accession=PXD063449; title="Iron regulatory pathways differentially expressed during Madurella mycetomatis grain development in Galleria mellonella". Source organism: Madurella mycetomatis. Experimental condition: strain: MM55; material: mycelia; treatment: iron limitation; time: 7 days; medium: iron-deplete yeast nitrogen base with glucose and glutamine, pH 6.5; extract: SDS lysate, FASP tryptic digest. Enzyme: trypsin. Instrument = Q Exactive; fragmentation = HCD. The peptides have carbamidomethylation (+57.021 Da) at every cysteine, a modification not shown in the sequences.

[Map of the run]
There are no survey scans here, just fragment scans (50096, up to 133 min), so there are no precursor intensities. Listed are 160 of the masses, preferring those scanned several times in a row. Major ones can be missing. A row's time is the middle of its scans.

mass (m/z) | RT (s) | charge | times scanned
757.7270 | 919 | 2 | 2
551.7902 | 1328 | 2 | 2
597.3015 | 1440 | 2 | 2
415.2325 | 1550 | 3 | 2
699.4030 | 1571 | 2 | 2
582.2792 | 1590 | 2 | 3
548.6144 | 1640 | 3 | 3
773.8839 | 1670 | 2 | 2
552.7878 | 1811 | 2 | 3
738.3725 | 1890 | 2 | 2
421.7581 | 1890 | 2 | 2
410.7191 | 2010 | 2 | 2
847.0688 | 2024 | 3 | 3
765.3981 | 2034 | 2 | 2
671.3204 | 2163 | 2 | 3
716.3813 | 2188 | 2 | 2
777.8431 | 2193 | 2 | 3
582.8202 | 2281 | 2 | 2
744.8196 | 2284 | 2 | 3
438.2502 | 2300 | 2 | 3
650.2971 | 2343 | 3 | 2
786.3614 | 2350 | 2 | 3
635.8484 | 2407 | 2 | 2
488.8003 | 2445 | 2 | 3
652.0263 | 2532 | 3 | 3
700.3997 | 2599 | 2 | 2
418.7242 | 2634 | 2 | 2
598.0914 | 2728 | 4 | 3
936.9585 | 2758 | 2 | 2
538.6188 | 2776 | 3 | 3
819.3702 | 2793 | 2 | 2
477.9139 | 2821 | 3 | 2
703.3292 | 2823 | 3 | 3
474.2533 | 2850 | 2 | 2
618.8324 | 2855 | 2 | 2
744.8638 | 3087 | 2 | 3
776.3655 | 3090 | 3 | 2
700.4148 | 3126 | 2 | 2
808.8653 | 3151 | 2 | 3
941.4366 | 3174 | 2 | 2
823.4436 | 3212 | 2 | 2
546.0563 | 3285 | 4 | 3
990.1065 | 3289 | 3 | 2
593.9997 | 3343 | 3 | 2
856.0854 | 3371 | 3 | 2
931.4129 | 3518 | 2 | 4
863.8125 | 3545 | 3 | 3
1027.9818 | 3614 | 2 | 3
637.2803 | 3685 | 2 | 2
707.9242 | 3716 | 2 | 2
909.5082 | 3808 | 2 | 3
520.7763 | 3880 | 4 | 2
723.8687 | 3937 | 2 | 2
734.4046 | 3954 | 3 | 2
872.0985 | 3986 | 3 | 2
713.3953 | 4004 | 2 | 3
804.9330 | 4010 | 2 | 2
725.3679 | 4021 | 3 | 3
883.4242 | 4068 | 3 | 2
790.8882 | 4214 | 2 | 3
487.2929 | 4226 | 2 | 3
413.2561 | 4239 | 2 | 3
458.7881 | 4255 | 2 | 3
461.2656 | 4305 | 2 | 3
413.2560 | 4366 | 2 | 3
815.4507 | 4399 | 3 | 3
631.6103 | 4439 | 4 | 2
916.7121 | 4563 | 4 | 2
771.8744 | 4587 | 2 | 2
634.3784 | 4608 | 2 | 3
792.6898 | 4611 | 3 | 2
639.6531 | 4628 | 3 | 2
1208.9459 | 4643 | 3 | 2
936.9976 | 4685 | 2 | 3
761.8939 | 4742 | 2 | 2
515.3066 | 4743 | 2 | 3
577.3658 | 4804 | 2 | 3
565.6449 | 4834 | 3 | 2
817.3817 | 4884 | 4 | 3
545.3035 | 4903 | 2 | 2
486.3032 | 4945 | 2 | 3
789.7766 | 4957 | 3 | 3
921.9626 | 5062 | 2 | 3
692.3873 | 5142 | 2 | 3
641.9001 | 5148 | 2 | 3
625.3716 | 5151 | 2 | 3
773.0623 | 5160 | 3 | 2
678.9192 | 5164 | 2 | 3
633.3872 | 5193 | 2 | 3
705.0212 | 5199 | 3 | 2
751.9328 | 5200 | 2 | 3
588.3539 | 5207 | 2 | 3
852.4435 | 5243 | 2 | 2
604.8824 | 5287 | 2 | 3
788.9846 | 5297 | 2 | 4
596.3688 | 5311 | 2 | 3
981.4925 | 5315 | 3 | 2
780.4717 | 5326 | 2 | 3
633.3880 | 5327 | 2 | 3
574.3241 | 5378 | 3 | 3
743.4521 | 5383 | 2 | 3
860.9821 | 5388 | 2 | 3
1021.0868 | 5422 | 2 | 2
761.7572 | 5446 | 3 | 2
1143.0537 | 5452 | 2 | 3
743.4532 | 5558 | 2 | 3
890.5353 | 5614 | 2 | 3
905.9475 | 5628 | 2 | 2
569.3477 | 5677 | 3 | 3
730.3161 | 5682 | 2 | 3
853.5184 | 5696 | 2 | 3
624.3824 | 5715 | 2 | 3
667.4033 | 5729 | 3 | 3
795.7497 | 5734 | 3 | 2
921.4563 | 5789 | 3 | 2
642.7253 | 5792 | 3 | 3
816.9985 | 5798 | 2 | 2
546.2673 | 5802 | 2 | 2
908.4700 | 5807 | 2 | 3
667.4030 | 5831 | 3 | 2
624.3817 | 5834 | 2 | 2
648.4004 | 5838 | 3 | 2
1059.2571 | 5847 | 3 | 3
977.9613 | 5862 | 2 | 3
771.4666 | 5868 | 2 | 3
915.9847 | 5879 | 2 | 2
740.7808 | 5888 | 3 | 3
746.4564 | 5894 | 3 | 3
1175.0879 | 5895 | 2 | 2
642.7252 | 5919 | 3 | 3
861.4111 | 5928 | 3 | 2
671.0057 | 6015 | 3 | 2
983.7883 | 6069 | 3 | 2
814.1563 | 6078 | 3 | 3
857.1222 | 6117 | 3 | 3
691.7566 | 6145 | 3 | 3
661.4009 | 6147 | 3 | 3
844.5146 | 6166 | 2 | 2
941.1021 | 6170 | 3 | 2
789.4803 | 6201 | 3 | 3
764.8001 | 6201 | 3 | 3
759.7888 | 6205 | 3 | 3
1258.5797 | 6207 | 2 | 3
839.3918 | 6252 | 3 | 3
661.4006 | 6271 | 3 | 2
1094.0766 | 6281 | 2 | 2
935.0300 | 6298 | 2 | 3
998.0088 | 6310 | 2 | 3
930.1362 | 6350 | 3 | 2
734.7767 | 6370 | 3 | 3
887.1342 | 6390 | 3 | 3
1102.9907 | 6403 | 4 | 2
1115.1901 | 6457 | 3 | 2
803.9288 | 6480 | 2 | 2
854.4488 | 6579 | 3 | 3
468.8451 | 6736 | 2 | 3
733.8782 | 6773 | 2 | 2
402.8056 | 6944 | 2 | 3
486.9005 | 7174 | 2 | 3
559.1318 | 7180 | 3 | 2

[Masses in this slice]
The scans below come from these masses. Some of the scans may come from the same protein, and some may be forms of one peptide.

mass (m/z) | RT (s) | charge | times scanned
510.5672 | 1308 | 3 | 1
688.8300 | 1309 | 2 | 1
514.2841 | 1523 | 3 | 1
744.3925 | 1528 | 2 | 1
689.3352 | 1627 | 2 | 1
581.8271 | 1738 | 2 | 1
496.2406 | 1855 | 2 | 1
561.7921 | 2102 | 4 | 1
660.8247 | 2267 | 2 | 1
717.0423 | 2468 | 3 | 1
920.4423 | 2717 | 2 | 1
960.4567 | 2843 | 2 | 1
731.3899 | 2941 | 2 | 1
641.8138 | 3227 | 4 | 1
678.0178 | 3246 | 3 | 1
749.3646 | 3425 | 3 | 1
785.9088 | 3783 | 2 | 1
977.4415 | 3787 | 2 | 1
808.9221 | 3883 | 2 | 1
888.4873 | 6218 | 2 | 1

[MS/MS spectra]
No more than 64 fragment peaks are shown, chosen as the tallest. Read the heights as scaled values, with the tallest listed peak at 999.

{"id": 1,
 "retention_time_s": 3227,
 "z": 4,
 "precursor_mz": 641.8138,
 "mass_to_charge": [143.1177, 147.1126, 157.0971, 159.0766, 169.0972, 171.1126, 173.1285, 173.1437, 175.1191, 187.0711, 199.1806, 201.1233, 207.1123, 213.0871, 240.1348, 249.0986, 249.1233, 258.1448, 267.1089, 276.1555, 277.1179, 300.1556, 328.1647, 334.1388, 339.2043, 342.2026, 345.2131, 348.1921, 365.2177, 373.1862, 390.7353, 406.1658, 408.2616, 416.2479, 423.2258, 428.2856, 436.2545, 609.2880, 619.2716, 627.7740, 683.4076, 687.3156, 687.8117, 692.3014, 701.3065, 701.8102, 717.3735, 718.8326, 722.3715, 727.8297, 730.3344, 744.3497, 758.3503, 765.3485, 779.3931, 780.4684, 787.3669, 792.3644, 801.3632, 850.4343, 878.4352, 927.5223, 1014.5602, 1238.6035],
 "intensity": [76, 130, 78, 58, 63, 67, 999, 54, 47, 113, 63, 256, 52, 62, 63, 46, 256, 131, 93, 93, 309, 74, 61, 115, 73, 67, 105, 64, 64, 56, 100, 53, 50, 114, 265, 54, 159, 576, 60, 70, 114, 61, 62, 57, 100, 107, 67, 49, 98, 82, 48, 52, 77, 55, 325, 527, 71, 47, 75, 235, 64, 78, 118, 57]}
First choice: SIFEETHKEHESFLAGLGEFEK (prob. 99%)
Fragment ions:
- a_2, 173.13
- y_5, 609.29
- y_7, 779.39
- int FE, 277.12
- y_3, 423.23
- b_2, 201.12
- int FE-CO, 249.12
- y_8, 850.43
- y_2-H2O, 258.14
- y_1, 147.11
- int GEF, 334.14
- int GE, 187.07
- y_6, 722.37
- y_2, 276.16
- int EH, 267.11
- b_12^2, 727.83
- int GL-CO, 143.12
- b_13^2, 801.36
- int LGE, 300.16
- int GL, 171.11
- b_3, 348.19
- int GE-CO, 159.08
- b_12-H2O^2, 718.83
- b_13-H2O^2, 792.36
- int EH-H2O, 249.10
Likely interfering peptide: GVLSFPPAVAPTK [z=2] - b_2 157.10, y_3 345.21, y_4 416.25, y_7 683.41, y_10 1014.56

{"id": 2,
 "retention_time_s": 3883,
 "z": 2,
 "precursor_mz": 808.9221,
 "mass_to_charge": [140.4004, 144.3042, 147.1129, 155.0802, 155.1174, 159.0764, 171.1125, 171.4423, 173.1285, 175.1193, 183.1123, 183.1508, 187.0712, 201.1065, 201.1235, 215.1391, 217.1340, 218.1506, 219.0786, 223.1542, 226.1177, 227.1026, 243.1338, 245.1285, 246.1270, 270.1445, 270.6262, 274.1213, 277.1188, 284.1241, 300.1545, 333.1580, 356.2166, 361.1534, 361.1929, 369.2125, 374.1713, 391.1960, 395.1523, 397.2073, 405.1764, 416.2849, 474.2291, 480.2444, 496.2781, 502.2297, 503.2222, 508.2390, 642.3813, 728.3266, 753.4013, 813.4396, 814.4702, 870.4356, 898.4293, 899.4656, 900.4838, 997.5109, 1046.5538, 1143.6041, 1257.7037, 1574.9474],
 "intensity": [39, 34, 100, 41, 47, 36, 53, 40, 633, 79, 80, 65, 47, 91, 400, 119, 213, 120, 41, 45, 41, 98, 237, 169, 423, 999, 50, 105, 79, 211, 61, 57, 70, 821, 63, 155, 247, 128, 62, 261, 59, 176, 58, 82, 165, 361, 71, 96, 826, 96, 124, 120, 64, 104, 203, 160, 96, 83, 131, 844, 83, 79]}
First choice: SLCIPFEQPEGLVK (prob. 99%)
Fragment ions:
- y_10, 1143.60
- y_6, 642.38
- b_3, 361.15
- a_2, 173.13
- int LC-CO, 246.13
- b_2, 201.12
- int PFEQ, 502.23
- int PEGL, 397.21
- int PFE, 374.17
- int PF-CO, 217.13
- int PEG, 284.12
- y_4, 416.28
- int PF, 245.13
- int PEGLV, 496.28
- y_9, 1046.55
- int LC, 274.12
- y_1, 147.11
- int PE, 227.10
- int PFEQPE, 728.33
- b_2-H2O, 183.11
- int FE, 277.12
- int EGL, 300.15
- int FEQ, 405.18
- a_3, 333.16
- int GL, 171.11
- int EG, 187.07
- int QP, 226.12
- int EG-CO, 159.08

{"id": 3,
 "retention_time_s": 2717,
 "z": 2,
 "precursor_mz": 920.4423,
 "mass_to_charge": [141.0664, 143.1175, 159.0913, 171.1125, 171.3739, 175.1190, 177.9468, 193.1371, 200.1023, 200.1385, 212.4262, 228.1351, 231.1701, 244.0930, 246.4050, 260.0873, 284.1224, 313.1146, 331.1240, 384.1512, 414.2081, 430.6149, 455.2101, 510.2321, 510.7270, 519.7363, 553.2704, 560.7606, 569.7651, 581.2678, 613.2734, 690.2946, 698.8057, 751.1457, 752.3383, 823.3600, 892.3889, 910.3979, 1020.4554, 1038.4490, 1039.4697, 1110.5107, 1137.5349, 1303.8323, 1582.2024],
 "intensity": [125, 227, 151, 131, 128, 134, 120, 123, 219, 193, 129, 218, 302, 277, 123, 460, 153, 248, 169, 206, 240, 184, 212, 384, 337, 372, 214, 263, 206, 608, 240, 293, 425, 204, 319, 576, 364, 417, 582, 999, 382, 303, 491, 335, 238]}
First choice: DGSIHAGNASQVSDGAAAVL (prob. 99%)
Fragment ions:
- b_11, 1038.45
- b_6, 581.27
- b_11-H2O, 1020.46
- b_9, 823.36
- b_12, 1137.53
- b_3, 260.09
- b_15^2, 698.81
- b_10, 910.40
- b_5, 510.23
- b_11^2, 519.74
- b_10-H2O, 892.39
- b_11-H2O^2, 510.73
- b_8, 752.34
- y_2, 231.17
- b_15-NH3^2, 690.29
- int DGA, 244.09
- b_12-NH3^2, 560.76
- int AV-CO, 143.12
- int GAA, 200.10
- int QV, 228.14
- a_6, 553.27
- int QV-CO, 200.14
- int SDGA, 331.12
- int AV, 171.11

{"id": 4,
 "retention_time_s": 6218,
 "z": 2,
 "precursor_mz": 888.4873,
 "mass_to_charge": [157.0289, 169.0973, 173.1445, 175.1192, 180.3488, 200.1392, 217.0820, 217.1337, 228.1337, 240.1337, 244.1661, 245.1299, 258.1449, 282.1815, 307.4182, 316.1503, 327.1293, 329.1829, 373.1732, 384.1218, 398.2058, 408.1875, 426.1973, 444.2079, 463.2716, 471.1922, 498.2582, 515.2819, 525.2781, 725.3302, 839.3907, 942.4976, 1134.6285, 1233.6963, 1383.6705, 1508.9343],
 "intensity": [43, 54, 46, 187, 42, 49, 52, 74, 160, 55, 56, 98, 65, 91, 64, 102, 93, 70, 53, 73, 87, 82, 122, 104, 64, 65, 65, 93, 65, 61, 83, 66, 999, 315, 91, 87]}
First choice: AGVTDVVPFFLLNLDR (prob. 90%)
Fragment ions:
- y_9, 1134.63
- y_10, 1233.70
- y_1, 175.12
- b_3, 228.13
- b_5-H2O, 426.20
- b_5, 444.21
- int VTD, 316.15
- int PF, 245.13
- int PF-CO, 217.13
- b_4, 329.18
- int GVT, 258.14
- int GVT-H2O, 240.13
- int GVTD, 373.17
- int TD, 217.08
- a_3, 200.14

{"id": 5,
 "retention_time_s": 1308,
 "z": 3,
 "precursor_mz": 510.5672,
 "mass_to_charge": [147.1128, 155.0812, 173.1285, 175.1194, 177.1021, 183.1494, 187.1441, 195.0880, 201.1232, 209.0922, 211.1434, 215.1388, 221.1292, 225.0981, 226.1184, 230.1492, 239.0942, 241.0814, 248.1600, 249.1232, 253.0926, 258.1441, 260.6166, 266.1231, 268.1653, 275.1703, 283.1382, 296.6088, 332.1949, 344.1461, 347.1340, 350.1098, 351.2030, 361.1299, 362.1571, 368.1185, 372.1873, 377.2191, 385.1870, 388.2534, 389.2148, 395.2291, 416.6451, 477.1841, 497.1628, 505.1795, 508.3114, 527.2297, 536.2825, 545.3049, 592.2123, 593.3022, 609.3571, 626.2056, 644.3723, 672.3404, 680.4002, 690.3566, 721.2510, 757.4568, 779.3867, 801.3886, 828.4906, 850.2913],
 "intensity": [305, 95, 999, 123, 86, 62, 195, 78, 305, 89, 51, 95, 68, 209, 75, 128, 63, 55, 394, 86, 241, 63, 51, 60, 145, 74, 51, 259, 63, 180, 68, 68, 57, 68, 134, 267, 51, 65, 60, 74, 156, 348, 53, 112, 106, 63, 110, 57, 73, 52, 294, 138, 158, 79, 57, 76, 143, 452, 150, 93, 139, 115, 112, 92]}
First choice: SHHDDEEATLFTK (prob. 99%)
Fragment ions:
- y_2, 248.16
- y_3, 395.23
- y_1, 147.11
- b_5, 592.21
- int HDD, 368.12
- b_5^2, 296.61
- b_2, 225.10
- b_3-H2O, 344.15
- y_5, 609.36
- b_6, 721.25
- y_6, 680.40
- b_3, 362.16
- y_2-H2O, 230.15
- b_4, 477.18
- y_4, 508.31
- int HDDE, 497.16
- b_7, 850.29
- b_6^2, 361.13
- y_3-H2O, 377.22
- int HHDD, 505.18
- b_4^2, 239.09
- b_7-H2O^2, 416.65

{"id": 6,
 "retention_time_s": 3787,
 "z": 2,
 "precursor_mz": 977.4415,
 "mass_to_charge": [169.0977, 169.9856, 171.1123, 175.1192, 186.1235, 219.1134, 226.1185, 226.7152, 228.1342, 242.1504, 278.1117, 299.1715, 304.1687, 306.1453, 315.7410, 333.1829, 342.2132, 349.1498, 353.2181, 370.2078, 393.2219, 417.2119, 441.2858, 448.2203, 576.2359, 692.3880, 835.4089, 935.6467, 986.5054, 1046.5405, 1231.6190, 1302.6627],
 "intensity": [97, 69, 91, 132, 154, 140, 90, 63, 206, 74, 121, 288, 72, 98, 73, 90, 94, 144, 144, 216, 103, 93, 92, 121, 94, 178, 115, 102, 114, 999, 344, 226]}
First choice: FASCDAAGQPQELWAFR (prob. 90%)
Fragment ions:
- y_8, 1046.54
- y_10, 1231.62
- y_11, 1302.66
- y_5, 692.39
- b_2, 219.11
- y_1, 175.12
- y_3, 393.22
- b_3, 306.15
- int QP, 226.12

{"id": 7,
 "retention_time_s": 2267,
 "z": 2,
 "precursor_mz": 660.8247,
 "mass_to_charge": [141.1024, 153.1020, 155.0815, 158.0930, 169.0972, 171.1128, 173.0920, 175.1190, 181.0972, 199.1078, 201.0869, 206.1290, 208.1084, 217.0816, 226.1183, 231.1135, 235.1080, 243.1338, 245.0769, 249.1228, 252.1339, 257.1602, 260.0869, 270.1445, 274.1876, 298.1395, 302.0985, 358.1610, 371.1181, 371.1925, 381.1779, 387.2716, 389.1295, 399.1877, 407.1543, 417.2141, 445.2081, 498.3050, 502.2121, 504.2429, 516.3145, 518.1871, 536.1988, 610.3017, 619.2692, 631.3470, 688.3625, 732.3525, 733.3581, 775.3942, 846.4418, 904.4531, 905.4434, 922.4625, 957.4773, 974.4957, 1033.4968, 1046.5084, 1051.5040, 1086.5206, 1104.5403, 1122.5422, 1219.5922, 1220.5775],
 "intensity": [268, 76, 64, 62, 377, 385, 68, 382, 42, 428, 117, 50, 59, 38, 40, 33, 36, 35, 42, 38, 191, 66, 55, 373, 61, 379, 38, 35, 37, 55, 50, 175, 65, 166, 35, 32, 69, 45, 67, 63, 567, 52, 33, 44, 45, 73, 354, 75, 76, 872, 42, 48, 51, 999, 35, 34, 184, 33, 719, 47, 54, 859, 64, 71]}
First choice: TPAEFSGDELVR (prob. 99%)
Fragment ions:
- y_8, 922.46
- y_7, 775.39
- y_10, 1122.54
- y_9, 1051.50
- y_4, 516.31
- b_2, 199.11
- a_2, 171.11
- y_1, 175.12
- int PAE, 298.14
- int PA, 169.10
- b_3, 270.14
- y_6, 688.36
- int PA-CO, 141.10
- b_3-H2O, 252.13
- y_9-H2O, 1033.50
- y_3, 387.27
- b_4, 399.19
- int AE, 201.09
- y_5, 631.35
- int PAEF, 445.21
- int AE-CO, 173.09
- y_2-NH3, 257.16
- int SGDE, 389.13
- y_11, 1219.59
- y_1-NH3, 158.09
- y_2, 274.19
- int SGD, 260.09
- a_4, 371.19
- y_10-H2O, 1104.54
- y_8-NH3, 905.44
- b_4-H2O, 381.18
- y_8-H2O, 904.45
- y_4-H2O, 498.31
- y_11^2, 610.30
- int DE, 245.08
- b_2-H2O, 181.10
- int GDE, 302.10
- int DE-CO, 217.08
- int FS, 235.11
- int DEL, 358.16
- int EL, 243.13
- int FSGD, 407.15

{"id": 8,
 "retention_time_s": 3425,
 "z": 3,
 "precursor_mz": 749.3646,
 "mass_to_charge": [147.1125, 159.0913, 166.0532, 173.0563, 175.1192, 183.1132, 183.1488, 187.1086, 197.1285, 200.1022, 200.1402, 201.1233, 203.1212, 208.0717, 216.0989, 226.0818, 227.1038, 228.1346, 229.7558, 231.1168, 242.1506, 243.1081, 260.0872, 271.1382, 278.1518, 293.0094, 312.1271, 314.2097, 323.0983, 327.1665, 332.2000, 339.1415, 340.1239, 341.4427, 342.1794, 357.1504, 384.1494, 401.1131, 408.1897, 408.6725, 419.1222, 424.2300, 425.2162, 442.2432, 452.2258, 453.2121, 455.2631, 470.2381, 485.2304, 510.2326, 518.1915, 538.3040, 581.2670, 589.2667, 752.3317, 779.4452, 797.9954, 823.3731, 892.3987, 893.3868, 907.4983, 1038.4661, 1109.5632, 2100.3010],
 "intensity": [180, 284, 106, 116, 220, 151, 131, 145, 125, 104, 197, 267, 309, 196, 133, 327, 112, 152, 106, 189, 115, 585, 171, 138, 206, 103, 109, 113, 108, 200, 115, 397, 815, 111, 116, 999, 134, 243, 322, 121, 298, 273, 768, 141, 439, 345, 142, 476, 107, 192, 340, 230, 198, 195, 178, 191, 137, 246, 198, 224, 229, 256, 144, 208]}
Compared with scan 3, the neutral mass is about 406.20 Da heavier. The peaks in common include scan 3's b_3, b_5, b_6, b_8, b_9 and b_11.
First choice: DGSIHAGNASQVSDGAAAVLFMK (prob. 99%)
Fragment ions:
- y_3, 425.22
- int AGN, 243.11
- y_3-NH3, 408.19
- b_11, 1038.47
- b_9, 823.37
- y_4, 538.30
- y_9, 907.50
- b_10-NH3, 893.39
- y_2, 278.15
- b_6, 581.27
- b_10-H2O, 892.40
- b_5, 510.23
- y_7, 779.45
- y_1, 147.11
- b_8, 752.33
- b_3, 260.09
- y_11, 1109.56
- int GAAA, 271.14
- b_2, 173.06
- int AAV, 242.15
- int GAA, 200.10

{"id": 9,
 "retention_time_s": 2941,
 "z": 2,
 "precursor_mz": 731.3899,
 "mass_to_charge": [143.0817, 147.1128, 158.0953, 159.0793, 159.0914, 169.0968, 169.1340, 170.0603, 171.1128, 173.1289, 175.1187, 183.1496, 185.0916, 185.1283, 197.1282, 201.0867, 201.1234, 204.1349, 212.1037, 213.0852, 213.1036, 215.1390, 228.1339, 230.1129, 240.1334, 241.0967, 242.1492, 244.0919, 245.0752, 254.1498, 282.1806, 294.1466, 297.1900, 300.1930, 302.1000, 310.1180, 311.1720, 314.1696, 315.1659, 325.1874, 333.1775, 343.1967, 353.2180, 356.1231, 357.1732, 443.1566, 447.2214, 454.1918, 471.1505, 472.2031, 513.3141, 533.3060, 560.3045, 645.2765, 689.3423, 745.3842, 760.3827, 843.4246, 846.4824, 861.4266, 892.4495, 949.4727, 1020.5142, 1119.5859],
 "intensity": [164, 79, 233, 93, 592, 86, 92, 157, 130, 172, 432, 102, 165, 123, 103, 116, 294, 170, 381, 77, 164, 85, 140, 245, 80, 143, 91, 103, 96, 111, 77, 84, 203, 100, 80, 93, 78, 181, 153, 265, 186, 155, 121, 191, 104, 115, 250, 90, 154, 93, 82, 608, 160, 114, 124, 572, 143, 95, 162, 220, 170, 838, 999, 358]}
First choice: AASLVAGFPDSTAVR (prob. 99%)
Fragment ions:
- y_10, 1020.51
- y_9, 949.47
- y_5, 533.31
- y_7, 745.38
- y_1, 175.12
- b_3-H2O, 212.10
- y_11, 1119.59
- int SL, 201.12
- b_4-H2O, 325.19
- b_3, 230.11
- y_1-NH3, 158.10
- int SL-CO, 173.13
- y_8, 892.45
- int PD-CO, 185.09
- b_2, 143.08
- b_4, 343.20
- int VAG, 228.13
- int VA, 171.11
- int SLV, 300.19
- int PDSTA, 472.20
- int PD, 213.09
- int SLV-H2O, 282.18

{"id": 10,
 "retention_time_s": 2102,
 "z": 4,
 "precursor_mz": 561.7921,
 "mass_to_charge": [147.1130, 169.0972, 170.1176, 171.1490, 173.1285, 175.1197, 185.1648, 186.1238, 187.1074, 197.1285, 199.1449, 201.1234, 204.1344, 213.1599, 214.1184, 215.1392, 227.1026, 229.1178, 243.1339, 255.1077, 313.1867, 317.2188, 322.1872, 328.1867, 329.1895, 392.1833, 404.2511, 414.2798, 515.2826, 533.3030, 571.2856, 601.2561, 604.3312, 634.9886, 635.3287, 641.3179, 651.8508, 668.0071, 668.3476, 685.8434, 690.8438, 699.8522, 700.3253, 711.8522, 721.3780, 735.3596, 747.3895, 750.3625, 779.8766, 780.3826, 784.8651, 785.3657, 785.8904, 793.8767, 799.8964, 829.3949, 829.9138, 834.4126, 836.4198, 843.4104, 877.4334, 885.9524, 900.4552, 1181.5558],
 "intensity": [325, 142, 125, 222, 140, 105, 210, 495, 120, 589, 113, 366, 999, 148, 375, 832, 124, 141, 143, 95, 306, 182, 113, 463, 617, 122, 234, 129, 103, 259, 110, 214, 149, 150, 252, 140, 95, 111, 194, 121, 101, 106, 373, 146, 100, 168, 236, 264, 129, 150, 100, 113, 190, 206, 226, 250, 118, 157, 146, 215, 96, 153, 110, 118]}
First choice: EIVVDRDDGIRDGVTAESLGK (prob. 90%)
Fragment ions:
- y_2, 204.13
- a_2, 215.14
- y_2-H2O, 186.12
- y_1, 147.11
- y_18^3 M+1, 635.33
- y_4, 404.25
- y_19^3 M+1, 668.35
- y_3, 317.22
- y_18^3, 634.99
- y_6, 604.33
- b_13-H2O^2, 711.85
- y_16-NH3^2, 836.42
- b_2, 243.13
- y_2-NH3, 187.11
- y_19^3, 668.01
- y_5-H2O, 515.28
- y_13^2, 651.85

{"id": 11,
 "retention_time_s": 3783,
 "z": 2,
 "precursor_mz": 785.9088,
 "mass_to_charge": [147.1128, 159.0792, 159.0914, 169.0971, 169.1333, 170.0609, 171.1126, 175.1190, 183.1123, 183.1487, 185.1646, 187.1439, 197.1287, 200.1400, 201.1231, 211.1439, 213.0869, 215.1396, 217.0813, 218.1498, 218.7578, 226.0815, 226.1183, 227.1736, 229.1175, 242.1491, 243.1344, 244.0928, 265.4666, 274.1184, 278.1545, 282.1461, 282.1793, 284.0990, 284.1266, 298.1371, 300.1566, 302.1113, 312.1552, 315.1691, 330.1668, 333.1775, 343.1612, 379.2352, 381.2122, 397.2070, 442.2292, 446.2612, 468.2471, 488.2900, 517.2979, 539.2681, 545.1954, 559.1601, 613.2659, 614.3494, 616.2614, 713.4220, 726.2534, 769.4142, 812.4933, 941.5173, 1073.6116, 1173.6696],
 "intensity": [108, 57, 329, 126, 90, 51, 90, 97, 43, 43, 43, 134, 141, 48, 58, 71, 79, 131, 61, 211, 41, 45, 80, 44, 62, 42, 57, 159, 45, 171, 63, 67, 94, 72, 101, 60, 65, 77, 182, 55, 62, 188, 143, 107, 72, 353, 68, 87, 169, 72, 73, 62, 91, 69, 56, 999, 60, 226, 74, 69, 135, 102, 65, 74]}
First choice: ITDWNEVVPALDAK (prob. 99%)
Fragment ions:
- y_6, 614.35
- int PALD, 397.21
- Imm-W, 159.09
- y_7, 713.42
- y_2, 218.15
- y_3, 333.18
- b_3-H2O, 312.16
- int DW-CO, 274.12
- int PALDA, 468.25
- int NE, 244.09
- int NEV, 343.16
- b_2-H2O, 197.13
- y_8, 812.49
- a_2, 187.14
- b_2, 215.14
- int PA, 169.10
- y_1, 147.11
- int PAL, 282.18
- int DWNE, 545.20
- y_4, 446.26
- int DW, 302.11
- y_5, 517.30
- int NEVV, 442.23
- int ALD, 300.16
- int EV, 229.12
- b_3, 330.17
- int TD, 217.08
- y_2-NH3, 201.12
- b_5-NH3, 613.27
- y_3-H2O, 315.17
- y_2-H2O, 200.14
- int NE-H2O, 226.08

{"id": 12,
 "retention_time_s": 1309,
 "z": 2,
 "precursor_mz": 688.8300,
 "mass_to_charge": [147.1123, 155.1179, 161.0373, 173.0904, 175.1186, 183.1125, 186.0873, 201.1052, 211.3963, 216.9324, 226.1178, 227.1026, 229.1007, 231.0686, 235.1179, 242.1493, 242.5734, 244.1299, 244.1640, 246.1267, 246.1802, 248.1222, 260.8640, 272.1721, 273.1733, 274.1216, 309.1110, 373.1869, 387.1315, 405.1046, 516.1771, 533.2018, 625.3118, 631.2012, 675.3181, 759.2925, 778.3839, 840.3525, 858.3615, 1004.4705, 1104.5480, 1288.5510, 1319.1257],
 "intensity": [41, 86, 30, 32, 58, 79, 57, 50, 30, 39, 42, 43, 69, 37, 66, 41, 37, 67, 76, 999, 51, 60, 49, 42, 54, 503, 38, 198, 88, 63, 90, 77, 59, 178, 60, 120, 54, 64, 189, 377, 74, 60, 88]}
First choice: CLVPECEDKVK (prob. 99%)
Fragment ions:
- a_2, 246.13
- b_2, 274.12
- y_8, 1004.47
- b_3, 373.19
- int PECED, 631.20
- int PECEDK, 759.29
- int PECE, 516.18
- int PEC, 387.13
- int CEDK, 533.20
- int DK, 244.13
- int CED, 405.10
- y_2, 246.18
- int PE, 227.10
- y_1, 147.11

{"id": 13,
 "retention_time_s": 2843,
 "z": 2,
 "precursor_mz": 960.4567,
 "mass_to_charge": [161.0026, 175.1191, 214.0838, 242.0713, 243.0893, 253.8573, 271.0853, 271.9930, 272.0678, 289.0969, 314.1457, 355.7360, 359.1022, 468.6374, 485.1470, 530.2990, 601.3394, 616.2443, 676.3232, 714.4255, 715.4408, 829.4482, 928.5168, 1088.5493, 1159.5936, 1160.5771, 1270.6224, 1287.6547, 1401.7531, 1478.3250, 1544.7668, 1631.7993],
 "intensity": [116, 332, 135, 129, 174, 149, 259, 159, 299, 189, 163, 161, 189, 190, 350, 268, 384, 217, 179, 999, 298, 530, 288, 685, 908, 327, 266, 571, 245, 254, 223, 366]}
First choice: QCSSGLQACVDIANQIR (prob. 99%)
Fragment ions:
- y_6, 714.43
- y_10, 1159.59
- y_9, 1088.55
- y_11, 1287.65
- y_7, 829.45
- y_5, 601.34
- y_15, 1631.80
- y_1, 175.12
- b_2-NH3, 272.07
- y_8, 928.52
- y_4, 530.30
- y_11-NH3, 1270.62
- b_2-H2O, 271.09
- y_14, 1544.77
- b_6-NH3, 616.24
- b_2, 289.10
- b_3-NH3, 359.10
- int ANQ, 314.15

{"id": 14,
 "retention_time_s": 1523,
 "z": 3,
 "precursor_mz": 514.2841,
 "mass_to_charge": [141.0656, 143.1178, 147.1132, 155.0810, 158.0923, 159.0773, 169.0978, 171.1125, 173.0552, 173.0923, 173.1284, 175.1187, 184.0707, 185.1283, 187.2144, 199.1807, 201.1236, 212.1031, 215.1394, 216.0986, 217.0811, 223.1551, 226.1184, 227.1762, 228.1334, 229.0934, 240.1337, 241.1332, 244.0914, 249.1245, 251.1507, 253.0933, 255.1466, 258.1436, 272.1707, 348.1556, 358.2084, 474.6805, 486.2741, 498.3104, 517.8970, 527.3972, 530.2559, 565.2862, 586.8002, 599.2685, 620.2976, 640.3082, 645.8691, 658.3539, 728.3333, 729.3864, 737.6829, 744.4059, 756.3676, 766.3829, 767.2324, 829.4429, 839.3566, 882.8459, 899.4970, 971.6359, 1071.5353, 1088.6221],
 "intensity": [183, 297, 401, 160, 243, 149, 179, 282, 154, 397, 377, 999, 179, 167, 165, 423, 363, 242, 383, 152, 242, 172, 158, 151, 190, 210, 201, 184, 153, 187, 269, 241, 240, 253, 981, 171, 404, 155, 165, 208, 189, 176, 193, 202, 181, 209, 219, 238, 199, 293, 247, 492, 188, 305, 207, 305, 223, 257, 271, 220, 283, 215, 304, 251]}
First choice: ILAATGDGLAKEEPR (prob. 99%)
Fragment ions:
- y_1, 175.12
- y_2, 272.17
- y_6, 729.39
- a_2, 199.18
- y_10, 1071.54
- y_5, 658.35
- y_8, 899.50
- y_1-NH3, 158.09
- y_2-NH3, 255.15
- y_4, 530.26
- y_11^2, 586.80
- b_2, 227.18

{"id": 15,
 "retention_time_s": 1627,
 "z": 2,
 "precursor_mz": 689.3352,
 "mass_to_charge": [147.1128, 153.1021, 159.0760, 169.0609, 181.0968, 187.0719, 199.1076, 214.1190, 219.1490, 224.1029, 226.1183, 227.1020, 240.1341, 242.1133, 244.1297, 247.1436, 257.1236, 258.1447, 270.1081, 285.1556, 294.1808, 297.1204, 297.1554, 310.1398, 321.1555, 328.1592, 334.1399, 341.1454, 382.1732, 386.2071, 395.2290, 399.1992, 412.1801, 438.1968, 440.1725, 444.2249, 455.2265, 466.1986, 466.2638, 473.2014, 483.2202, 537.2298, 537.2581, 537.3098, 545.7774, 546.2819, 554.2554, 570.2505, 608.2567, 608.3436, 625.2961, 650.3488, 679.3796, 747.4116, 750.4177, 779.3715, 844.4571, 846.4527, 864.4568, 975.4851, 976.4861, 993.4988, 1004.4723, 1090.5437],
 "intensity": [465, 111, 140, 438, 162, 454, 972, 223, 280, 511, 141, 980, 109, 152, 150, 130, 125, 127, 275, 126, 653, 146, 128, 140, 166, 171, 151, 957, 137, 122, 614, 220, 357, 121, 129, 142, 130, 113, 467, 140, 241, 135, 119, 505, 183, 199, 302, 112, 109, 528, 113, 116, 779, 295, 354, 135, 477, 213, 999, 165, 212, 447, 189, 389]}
First choice: EGTPENAAAAATFK (prob. 99%)
Fragment ions:
- y_9, 864.46
- int PE, 227.10
- int TP, 199.11
- int PEN, 341.15
- y_7, 679.38
- y_2, 294.18
- y_3, 395.23
- y_6, 608.34
- y_5, 537.31
- y_4, 466.26
- y_1, 147.11
- b_2, 187.07
- y_10, 993.50
- b_2-H2O, 169.06
- y_11, 1090.54
- int PENA, 412.18
- y_8, 750.42
- int PENAAA, 554.26
- b_3-H2O, 270.11
- int PENAA, 483.22
- int AAA, 214.12
- y_9-H2O, 846.45
- y_10-NH3, 976.49
- y_11^2 M+1, 546.28
- y_11^2, 545.78
- int NAAA, 328.16
- y_10-H2O, 975.49
- int TP-H2O, 181.10
- int AAT, 244.13
- int AAT-H2O, 226.12
- a_2, 159.08
- int AAAA, 285.16
- int NAA, 257.12
- y_11-NH3^2, 537.26

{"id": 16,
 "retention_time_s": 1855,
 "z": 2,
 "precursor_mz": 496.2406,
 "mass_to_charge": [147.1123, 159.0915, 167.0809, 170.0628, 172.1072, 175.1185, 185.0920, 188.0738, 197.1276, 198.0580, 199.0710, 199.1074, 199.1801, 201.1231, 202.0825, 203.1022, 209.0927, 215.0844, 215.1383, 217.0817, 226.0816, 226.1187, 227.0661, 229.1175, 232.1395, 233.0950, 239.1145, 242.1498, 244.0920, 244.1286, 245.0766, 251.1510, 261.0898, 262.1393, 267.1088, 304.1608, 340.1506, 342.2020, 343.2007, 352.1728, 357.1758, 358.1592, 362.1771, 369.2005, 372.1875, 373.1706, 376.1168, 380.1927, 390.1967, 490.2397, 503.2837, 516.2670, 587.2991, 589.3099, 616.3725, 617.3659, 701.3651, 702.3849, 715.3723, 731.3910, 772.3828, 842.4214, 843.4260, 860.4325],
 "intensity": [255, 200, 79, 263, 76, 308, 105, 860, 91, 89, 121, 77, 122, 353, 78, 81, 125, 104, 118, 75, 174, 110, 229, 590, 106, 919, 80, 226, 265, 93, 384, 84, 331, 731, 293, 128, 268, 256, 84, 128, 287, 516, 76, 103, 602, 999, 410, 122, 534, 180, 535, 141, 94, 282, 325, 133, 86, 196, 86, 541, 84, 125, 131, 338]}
First choice: MEDLLQDK (prob. 99%)
Fragment ions:
- y_3-NH3, 373.17
- a_2, 233.10
- y_2, 262.14
- y_3-H2O, 372.19
- int DL, 229.12
- y_6, 731.39
- y_4, 503.28
- y_3, 390.20
- int EDL, 358.16
- b_3, 376.12
- int ED, 245.08
- int DL-CO, 201.12
- y_7, 860.43
- b_2, 261.09
- int LQD, 357.18
- int EDL-H2O, 340.15
- int QD, 244.09
- int DLL, 342.20
- y_1, 147.11
- int ED-H2O, 227.07
- int LQ, 242.15
- y_7-H2O M+1, 843.43
- y_7-H2O, 842.42
- y_2-H2O, 244.13
- int ED-CO, 217.08

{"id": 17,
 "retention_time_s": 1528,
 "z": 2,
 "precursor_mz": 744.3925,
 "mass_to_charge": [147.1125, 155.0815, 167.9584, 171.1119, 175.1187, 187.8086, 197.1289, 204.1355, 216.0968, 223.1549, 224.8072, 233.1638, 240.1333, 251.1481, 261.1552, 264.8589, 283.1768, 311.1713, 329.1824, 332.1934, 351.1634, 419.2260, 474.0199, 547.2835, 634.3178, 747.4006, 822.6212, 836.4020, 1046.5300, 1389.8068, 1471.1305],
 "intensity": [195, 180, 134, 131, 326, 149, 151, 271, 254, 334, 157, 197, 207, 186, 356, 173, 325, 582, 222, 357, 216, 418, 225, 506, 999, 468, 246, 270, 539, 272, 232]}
First choice: LSQLGNQISGASAGGK (prob. 99%)
Fragment ions:
- y_8, 634.32
- b_3-H2O, 311.17
- y_12, 1046.53
- y_7, 547.28
- y_9, 747.40
- y_5, 419.23
- y_4, 332.19
- y_3, 261.16
- y_2, 204.14
- int SQ, 216.10
- b_3, 329.18
- y_1, 147.11
- int LG, 171.11

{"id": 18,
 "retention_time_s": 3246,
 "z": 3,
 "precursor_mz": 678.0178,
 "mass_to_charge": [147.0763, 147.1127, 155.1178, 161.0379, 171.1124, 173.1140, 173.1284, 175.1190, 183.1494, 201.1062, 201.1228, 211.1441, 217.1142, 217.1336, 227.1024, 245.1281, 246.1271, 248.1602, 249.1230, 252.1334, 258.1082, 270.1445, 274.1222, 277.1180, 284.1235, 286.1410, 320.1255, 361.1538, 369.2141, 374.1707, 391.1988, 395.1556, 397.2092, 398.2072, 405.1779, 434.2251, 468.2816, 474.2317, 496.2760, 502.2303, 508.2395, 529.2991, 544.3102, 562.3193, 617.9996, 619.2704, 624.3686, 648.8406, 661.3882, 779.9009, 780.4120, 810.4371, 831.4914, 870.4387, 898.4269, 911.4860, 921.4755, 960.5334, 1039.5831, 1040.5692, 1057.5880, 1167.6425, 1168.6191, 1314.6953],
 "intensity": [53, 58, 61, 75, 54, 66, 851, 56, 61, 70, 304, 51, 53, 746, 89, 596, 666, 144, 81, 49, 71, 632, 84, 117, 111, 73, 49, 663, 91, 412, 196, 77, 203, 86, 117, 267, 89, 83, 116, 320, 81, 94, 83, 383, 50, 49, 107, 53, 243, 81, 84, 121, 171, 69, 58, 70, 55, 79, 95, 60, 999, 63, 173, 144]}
Relative to scan 2, this peptide measures about 415.20 Da heavier. The peaks in common include that scan's b_2, b_3 and y_1. Moved by the same mass: scan 2's y_4 to 831.49 (y_8 here), y_6 to 1057.59 (y_10 here).
First choice: SLCIPFEQPEGLVKGETK (prob. 99%)
Fragment ions:
- y_10, 1057.59
- a_2, 173.13
- int PF-CO, 217.13
- int LC-CO, 246.13
- b_3, 361.15
- int PF, 245.13
- int PFE, 374.17
- y_5, 562.32
- int PFEQ, 502.23
- b_2, 201.12
- y_4, 434.23
- y_6, 661.39
- int PEGL, 397.21
- y_11-NH3, 1168.62
- y_8, 831.49
- y_2, 248.16
- y_12, 1314.70
- int FE, 277.12
- int FEQ, 405.18
- int PEGLV, 496.28
- int PEG, 284.12
- int PEGLVK, 624.37
- y_10-H2O, 1039.58
- y_10^2, 529.30
- int PE, 227.10
- int LC, 274.12
- y_5-H2O, 544.31
- b_4, 474.23
- int FE-CO, 249.12
- y_14^2, 779.90
- y_9, 960.53
- int EQ, 258.11
- y_11-H2O, 1167.64
- int IP-CO, 183.15
- y_10-NH3, 1040.57
- y_1, 147.11
- int GL, 171.11
- y_12-H2O^2, 648.84
- int IP, 211.14

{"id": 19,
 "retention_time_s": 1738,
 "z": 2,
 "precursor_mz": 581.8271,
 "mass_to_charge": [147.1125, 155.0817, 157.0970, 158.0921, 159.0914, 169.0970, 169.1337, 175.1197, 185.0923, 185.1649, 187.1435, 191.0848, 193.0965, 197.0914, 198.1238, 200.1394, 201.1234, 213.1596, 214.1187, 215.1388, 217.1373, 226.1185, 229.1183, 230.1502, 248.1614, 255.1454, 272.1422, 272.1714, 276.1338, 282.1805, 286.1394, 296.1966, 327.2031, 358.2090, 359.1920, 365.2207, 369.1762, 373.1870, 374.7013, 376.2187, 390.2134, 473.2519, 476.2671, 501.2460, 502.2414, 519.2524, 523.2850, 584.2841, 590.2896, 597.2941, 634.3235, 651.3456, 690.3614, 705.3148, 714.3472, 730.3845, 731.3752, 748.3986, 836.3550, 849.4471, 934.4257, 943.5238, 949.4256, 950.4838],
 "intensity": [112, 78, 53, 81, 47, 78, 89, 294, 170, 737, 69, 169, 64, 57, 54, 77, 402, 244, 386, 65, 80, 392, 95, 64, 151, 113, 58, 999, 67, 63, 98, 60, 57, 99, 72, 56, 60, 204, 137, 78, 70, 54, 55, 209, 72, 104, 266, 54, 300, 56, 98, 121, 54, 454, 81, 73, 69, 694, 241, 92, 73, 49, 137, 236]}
First choice: LVTTPQFQTK (prob. 99%)
Fragment ions:
- a_2, 185.16
- y_6, 748.40
- y_4, 523.29
- b_2, 213.16
- y_8, 950.48
- int PQFQ, 501.25
- int PQF, 373.19
- y_2, 248.16
- y_6^2, 374.70
- y_5, 651.35
- y_1, 147.11
- y_3-H2O, 358.21
- y_5-NH3, 634.32
- y_7, 849.45
- y_3, 376.22
- y_6-H2O, 730.38
- y_3-NH3, 359.19
- y_6-NH3, 731.38
- y_2-H2O, 230.15
- b_3-H2O, 296.20

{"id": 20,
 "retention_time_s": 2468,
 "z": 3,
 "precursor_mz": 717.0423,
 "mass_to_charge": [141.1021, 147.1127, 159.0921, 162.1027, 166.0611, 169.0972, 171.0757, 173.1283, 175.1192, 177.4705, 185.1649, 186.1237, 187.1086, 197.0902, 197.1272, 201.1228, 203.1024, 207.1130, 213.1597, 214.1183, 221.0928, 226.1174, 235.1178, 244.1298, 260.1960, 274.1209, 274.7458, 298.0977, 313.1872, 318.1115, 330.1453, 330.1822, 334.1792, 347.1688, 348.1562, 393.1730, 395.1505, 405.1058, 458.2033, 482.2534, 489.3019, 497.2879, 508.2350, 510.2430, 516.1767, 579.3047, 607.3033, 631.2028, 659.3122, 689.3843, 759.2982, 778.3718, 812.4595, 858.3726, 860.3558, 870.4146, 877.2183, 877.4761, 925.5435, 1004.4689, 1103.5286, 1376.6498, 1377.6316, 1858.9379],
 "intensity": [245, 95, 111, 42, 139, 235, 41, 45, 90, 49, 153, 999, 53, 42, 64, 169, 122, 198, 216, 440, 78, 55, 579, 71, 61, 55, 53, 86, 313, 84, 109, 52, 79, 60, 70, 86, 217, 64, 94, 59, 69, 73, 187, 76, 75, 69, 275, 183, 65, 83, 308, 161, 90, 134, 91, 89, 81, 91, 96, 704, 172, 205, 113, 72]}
First choice: NVVIIPHCLVPECEDKVK (prob. 90%)
Fragment ions:
- a_2, 186.12
- y_8, 1004.47
- b_2, 214.12
- b_3, 313.19
- int PECEDK, 759.30
- int PHCLV, 607.30
- int PHC, 395.15
- y_11, 1376.65
- int IPHC, 508.24
- int PECED, 631.20
- y_9, 1103.53
- y_6, 778.37
- y_1, 147.11
- int PECE, 516.18
- y_4, 489.30
- int CED, 405.11
- b_2-NH3, 197.09

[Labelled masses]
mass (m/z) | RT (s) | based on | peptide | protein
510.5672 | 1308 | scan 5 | SHHDDEEATLFTK | Hemerythrin-like domain-containing protein (A0A175W7N2)
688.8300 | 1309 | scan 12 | CLVPECEDKVK | proline--tRNA ligase (A0A175VYC2)
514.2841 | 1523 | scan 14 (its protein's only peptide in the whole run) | ILAATGDGLAKEEPR | Swiss Army Knife RNA repair protein HAD domain-containing protein (A0A175W4T5) (rests on one peptide)
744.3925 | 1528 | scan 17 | LSQLGNQISGASAGGK | acetyl-CoA C-acyltransferase (A0A175VUY0)
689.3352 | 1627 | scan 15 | EGTPENAAAAATFK | Hemerythrin-like domain-containing protein (A0A175W7N2)
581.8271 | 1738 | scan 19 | LVTTPQFQTK | Hemerythrin-like domain-containing protein (A0A175W7N2)
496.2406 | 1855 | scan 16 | MEDLLQDK | Hemerythrin-like domain-containing protein (A0A175W7N2)
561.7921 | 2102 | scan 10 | EIVVDRDDGIRDGVTAESLGK | acetyl-CoA C-acyltransferase (A0A175VUY0)
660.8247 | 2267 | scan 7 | TPAEFSGDELVR | Hemerythrin-like domain-containing protein (A0A175W7N2)
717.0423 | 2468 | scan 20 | NVVIIPHCLVPECEDKVK | proline--tRNA ligase (A0A175VYC2)
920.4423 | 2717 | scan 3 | DGSIHAGNASQVSDGAAAVL | acetyl-CoA C-acyltransferase (A0A175VUY0)
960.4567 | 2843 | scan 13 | QCSSGLQACVDIANQIR | acetyl-CoA C-acyltransferase (A0A175VUY0)
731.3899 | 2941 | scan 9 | AASLVAGFPDSTAVR | acetyl-CoA C-acyltransferase (A0A175VUY0)
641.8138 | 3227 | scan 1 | SIFEETHKEHESFLAGLGEFEK | Hemerythrin-like domain-containing protein (A0A175W7N2)
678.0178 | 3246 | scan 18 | SLCIPFEQPEGLVKGETK | proline--tRNA ligase (A0A175VYC2)
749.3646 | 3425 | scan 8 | DGSIHAGNASQVSDGAAAVLFMK | acetyl-CoA C-acyltransferase (A0A175VUY0)
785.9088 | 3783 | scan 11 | ITDWNEVVPALDAK | proline--tRNA ligase (A0A175VYC2)
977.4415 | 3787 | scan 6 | FASCDAAGQPQELWAFR | Hemerythrin-like domain-containing protein (A0A175W7N2)
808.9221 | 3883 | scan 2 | SLCIPFEQPEGLVK | proline--tRNA ligase (A0A175VYC2)
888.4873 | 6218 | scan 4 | AGVTDVVPFFLLNLDR | Hemerythrin-like domain-containing protein (A0A175W7N2)

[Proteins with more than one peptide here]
- Scans 1, 4, 5, 6, 7, 15, 16 and 19: 8 peptides of Hemerythrin-like domain-containing protein (MMYC01_203509, A0A175W7N2). These scans cover residues 44-53, 107-149, 156-167, 199-212, 222-237 and 272-288 of its 302 residues.
- Scans 2, 11, 12, 18 and 20: 5 peptides of proline--tRNA ligase (MMYC01_207173, A0A175VYC2). These scans cover residues 461-492 and 518-535 of its 555 residues.
- Scans 3, 8, 9, 10, 13 and 17: 6 peptides of acetyl-CoA C-acyltransferase (MMYC01_206768, A0A175VUY0). These scans cover residues 7-22, 98-112, 117-133, 236-256 and 264-286 of its 418 residues.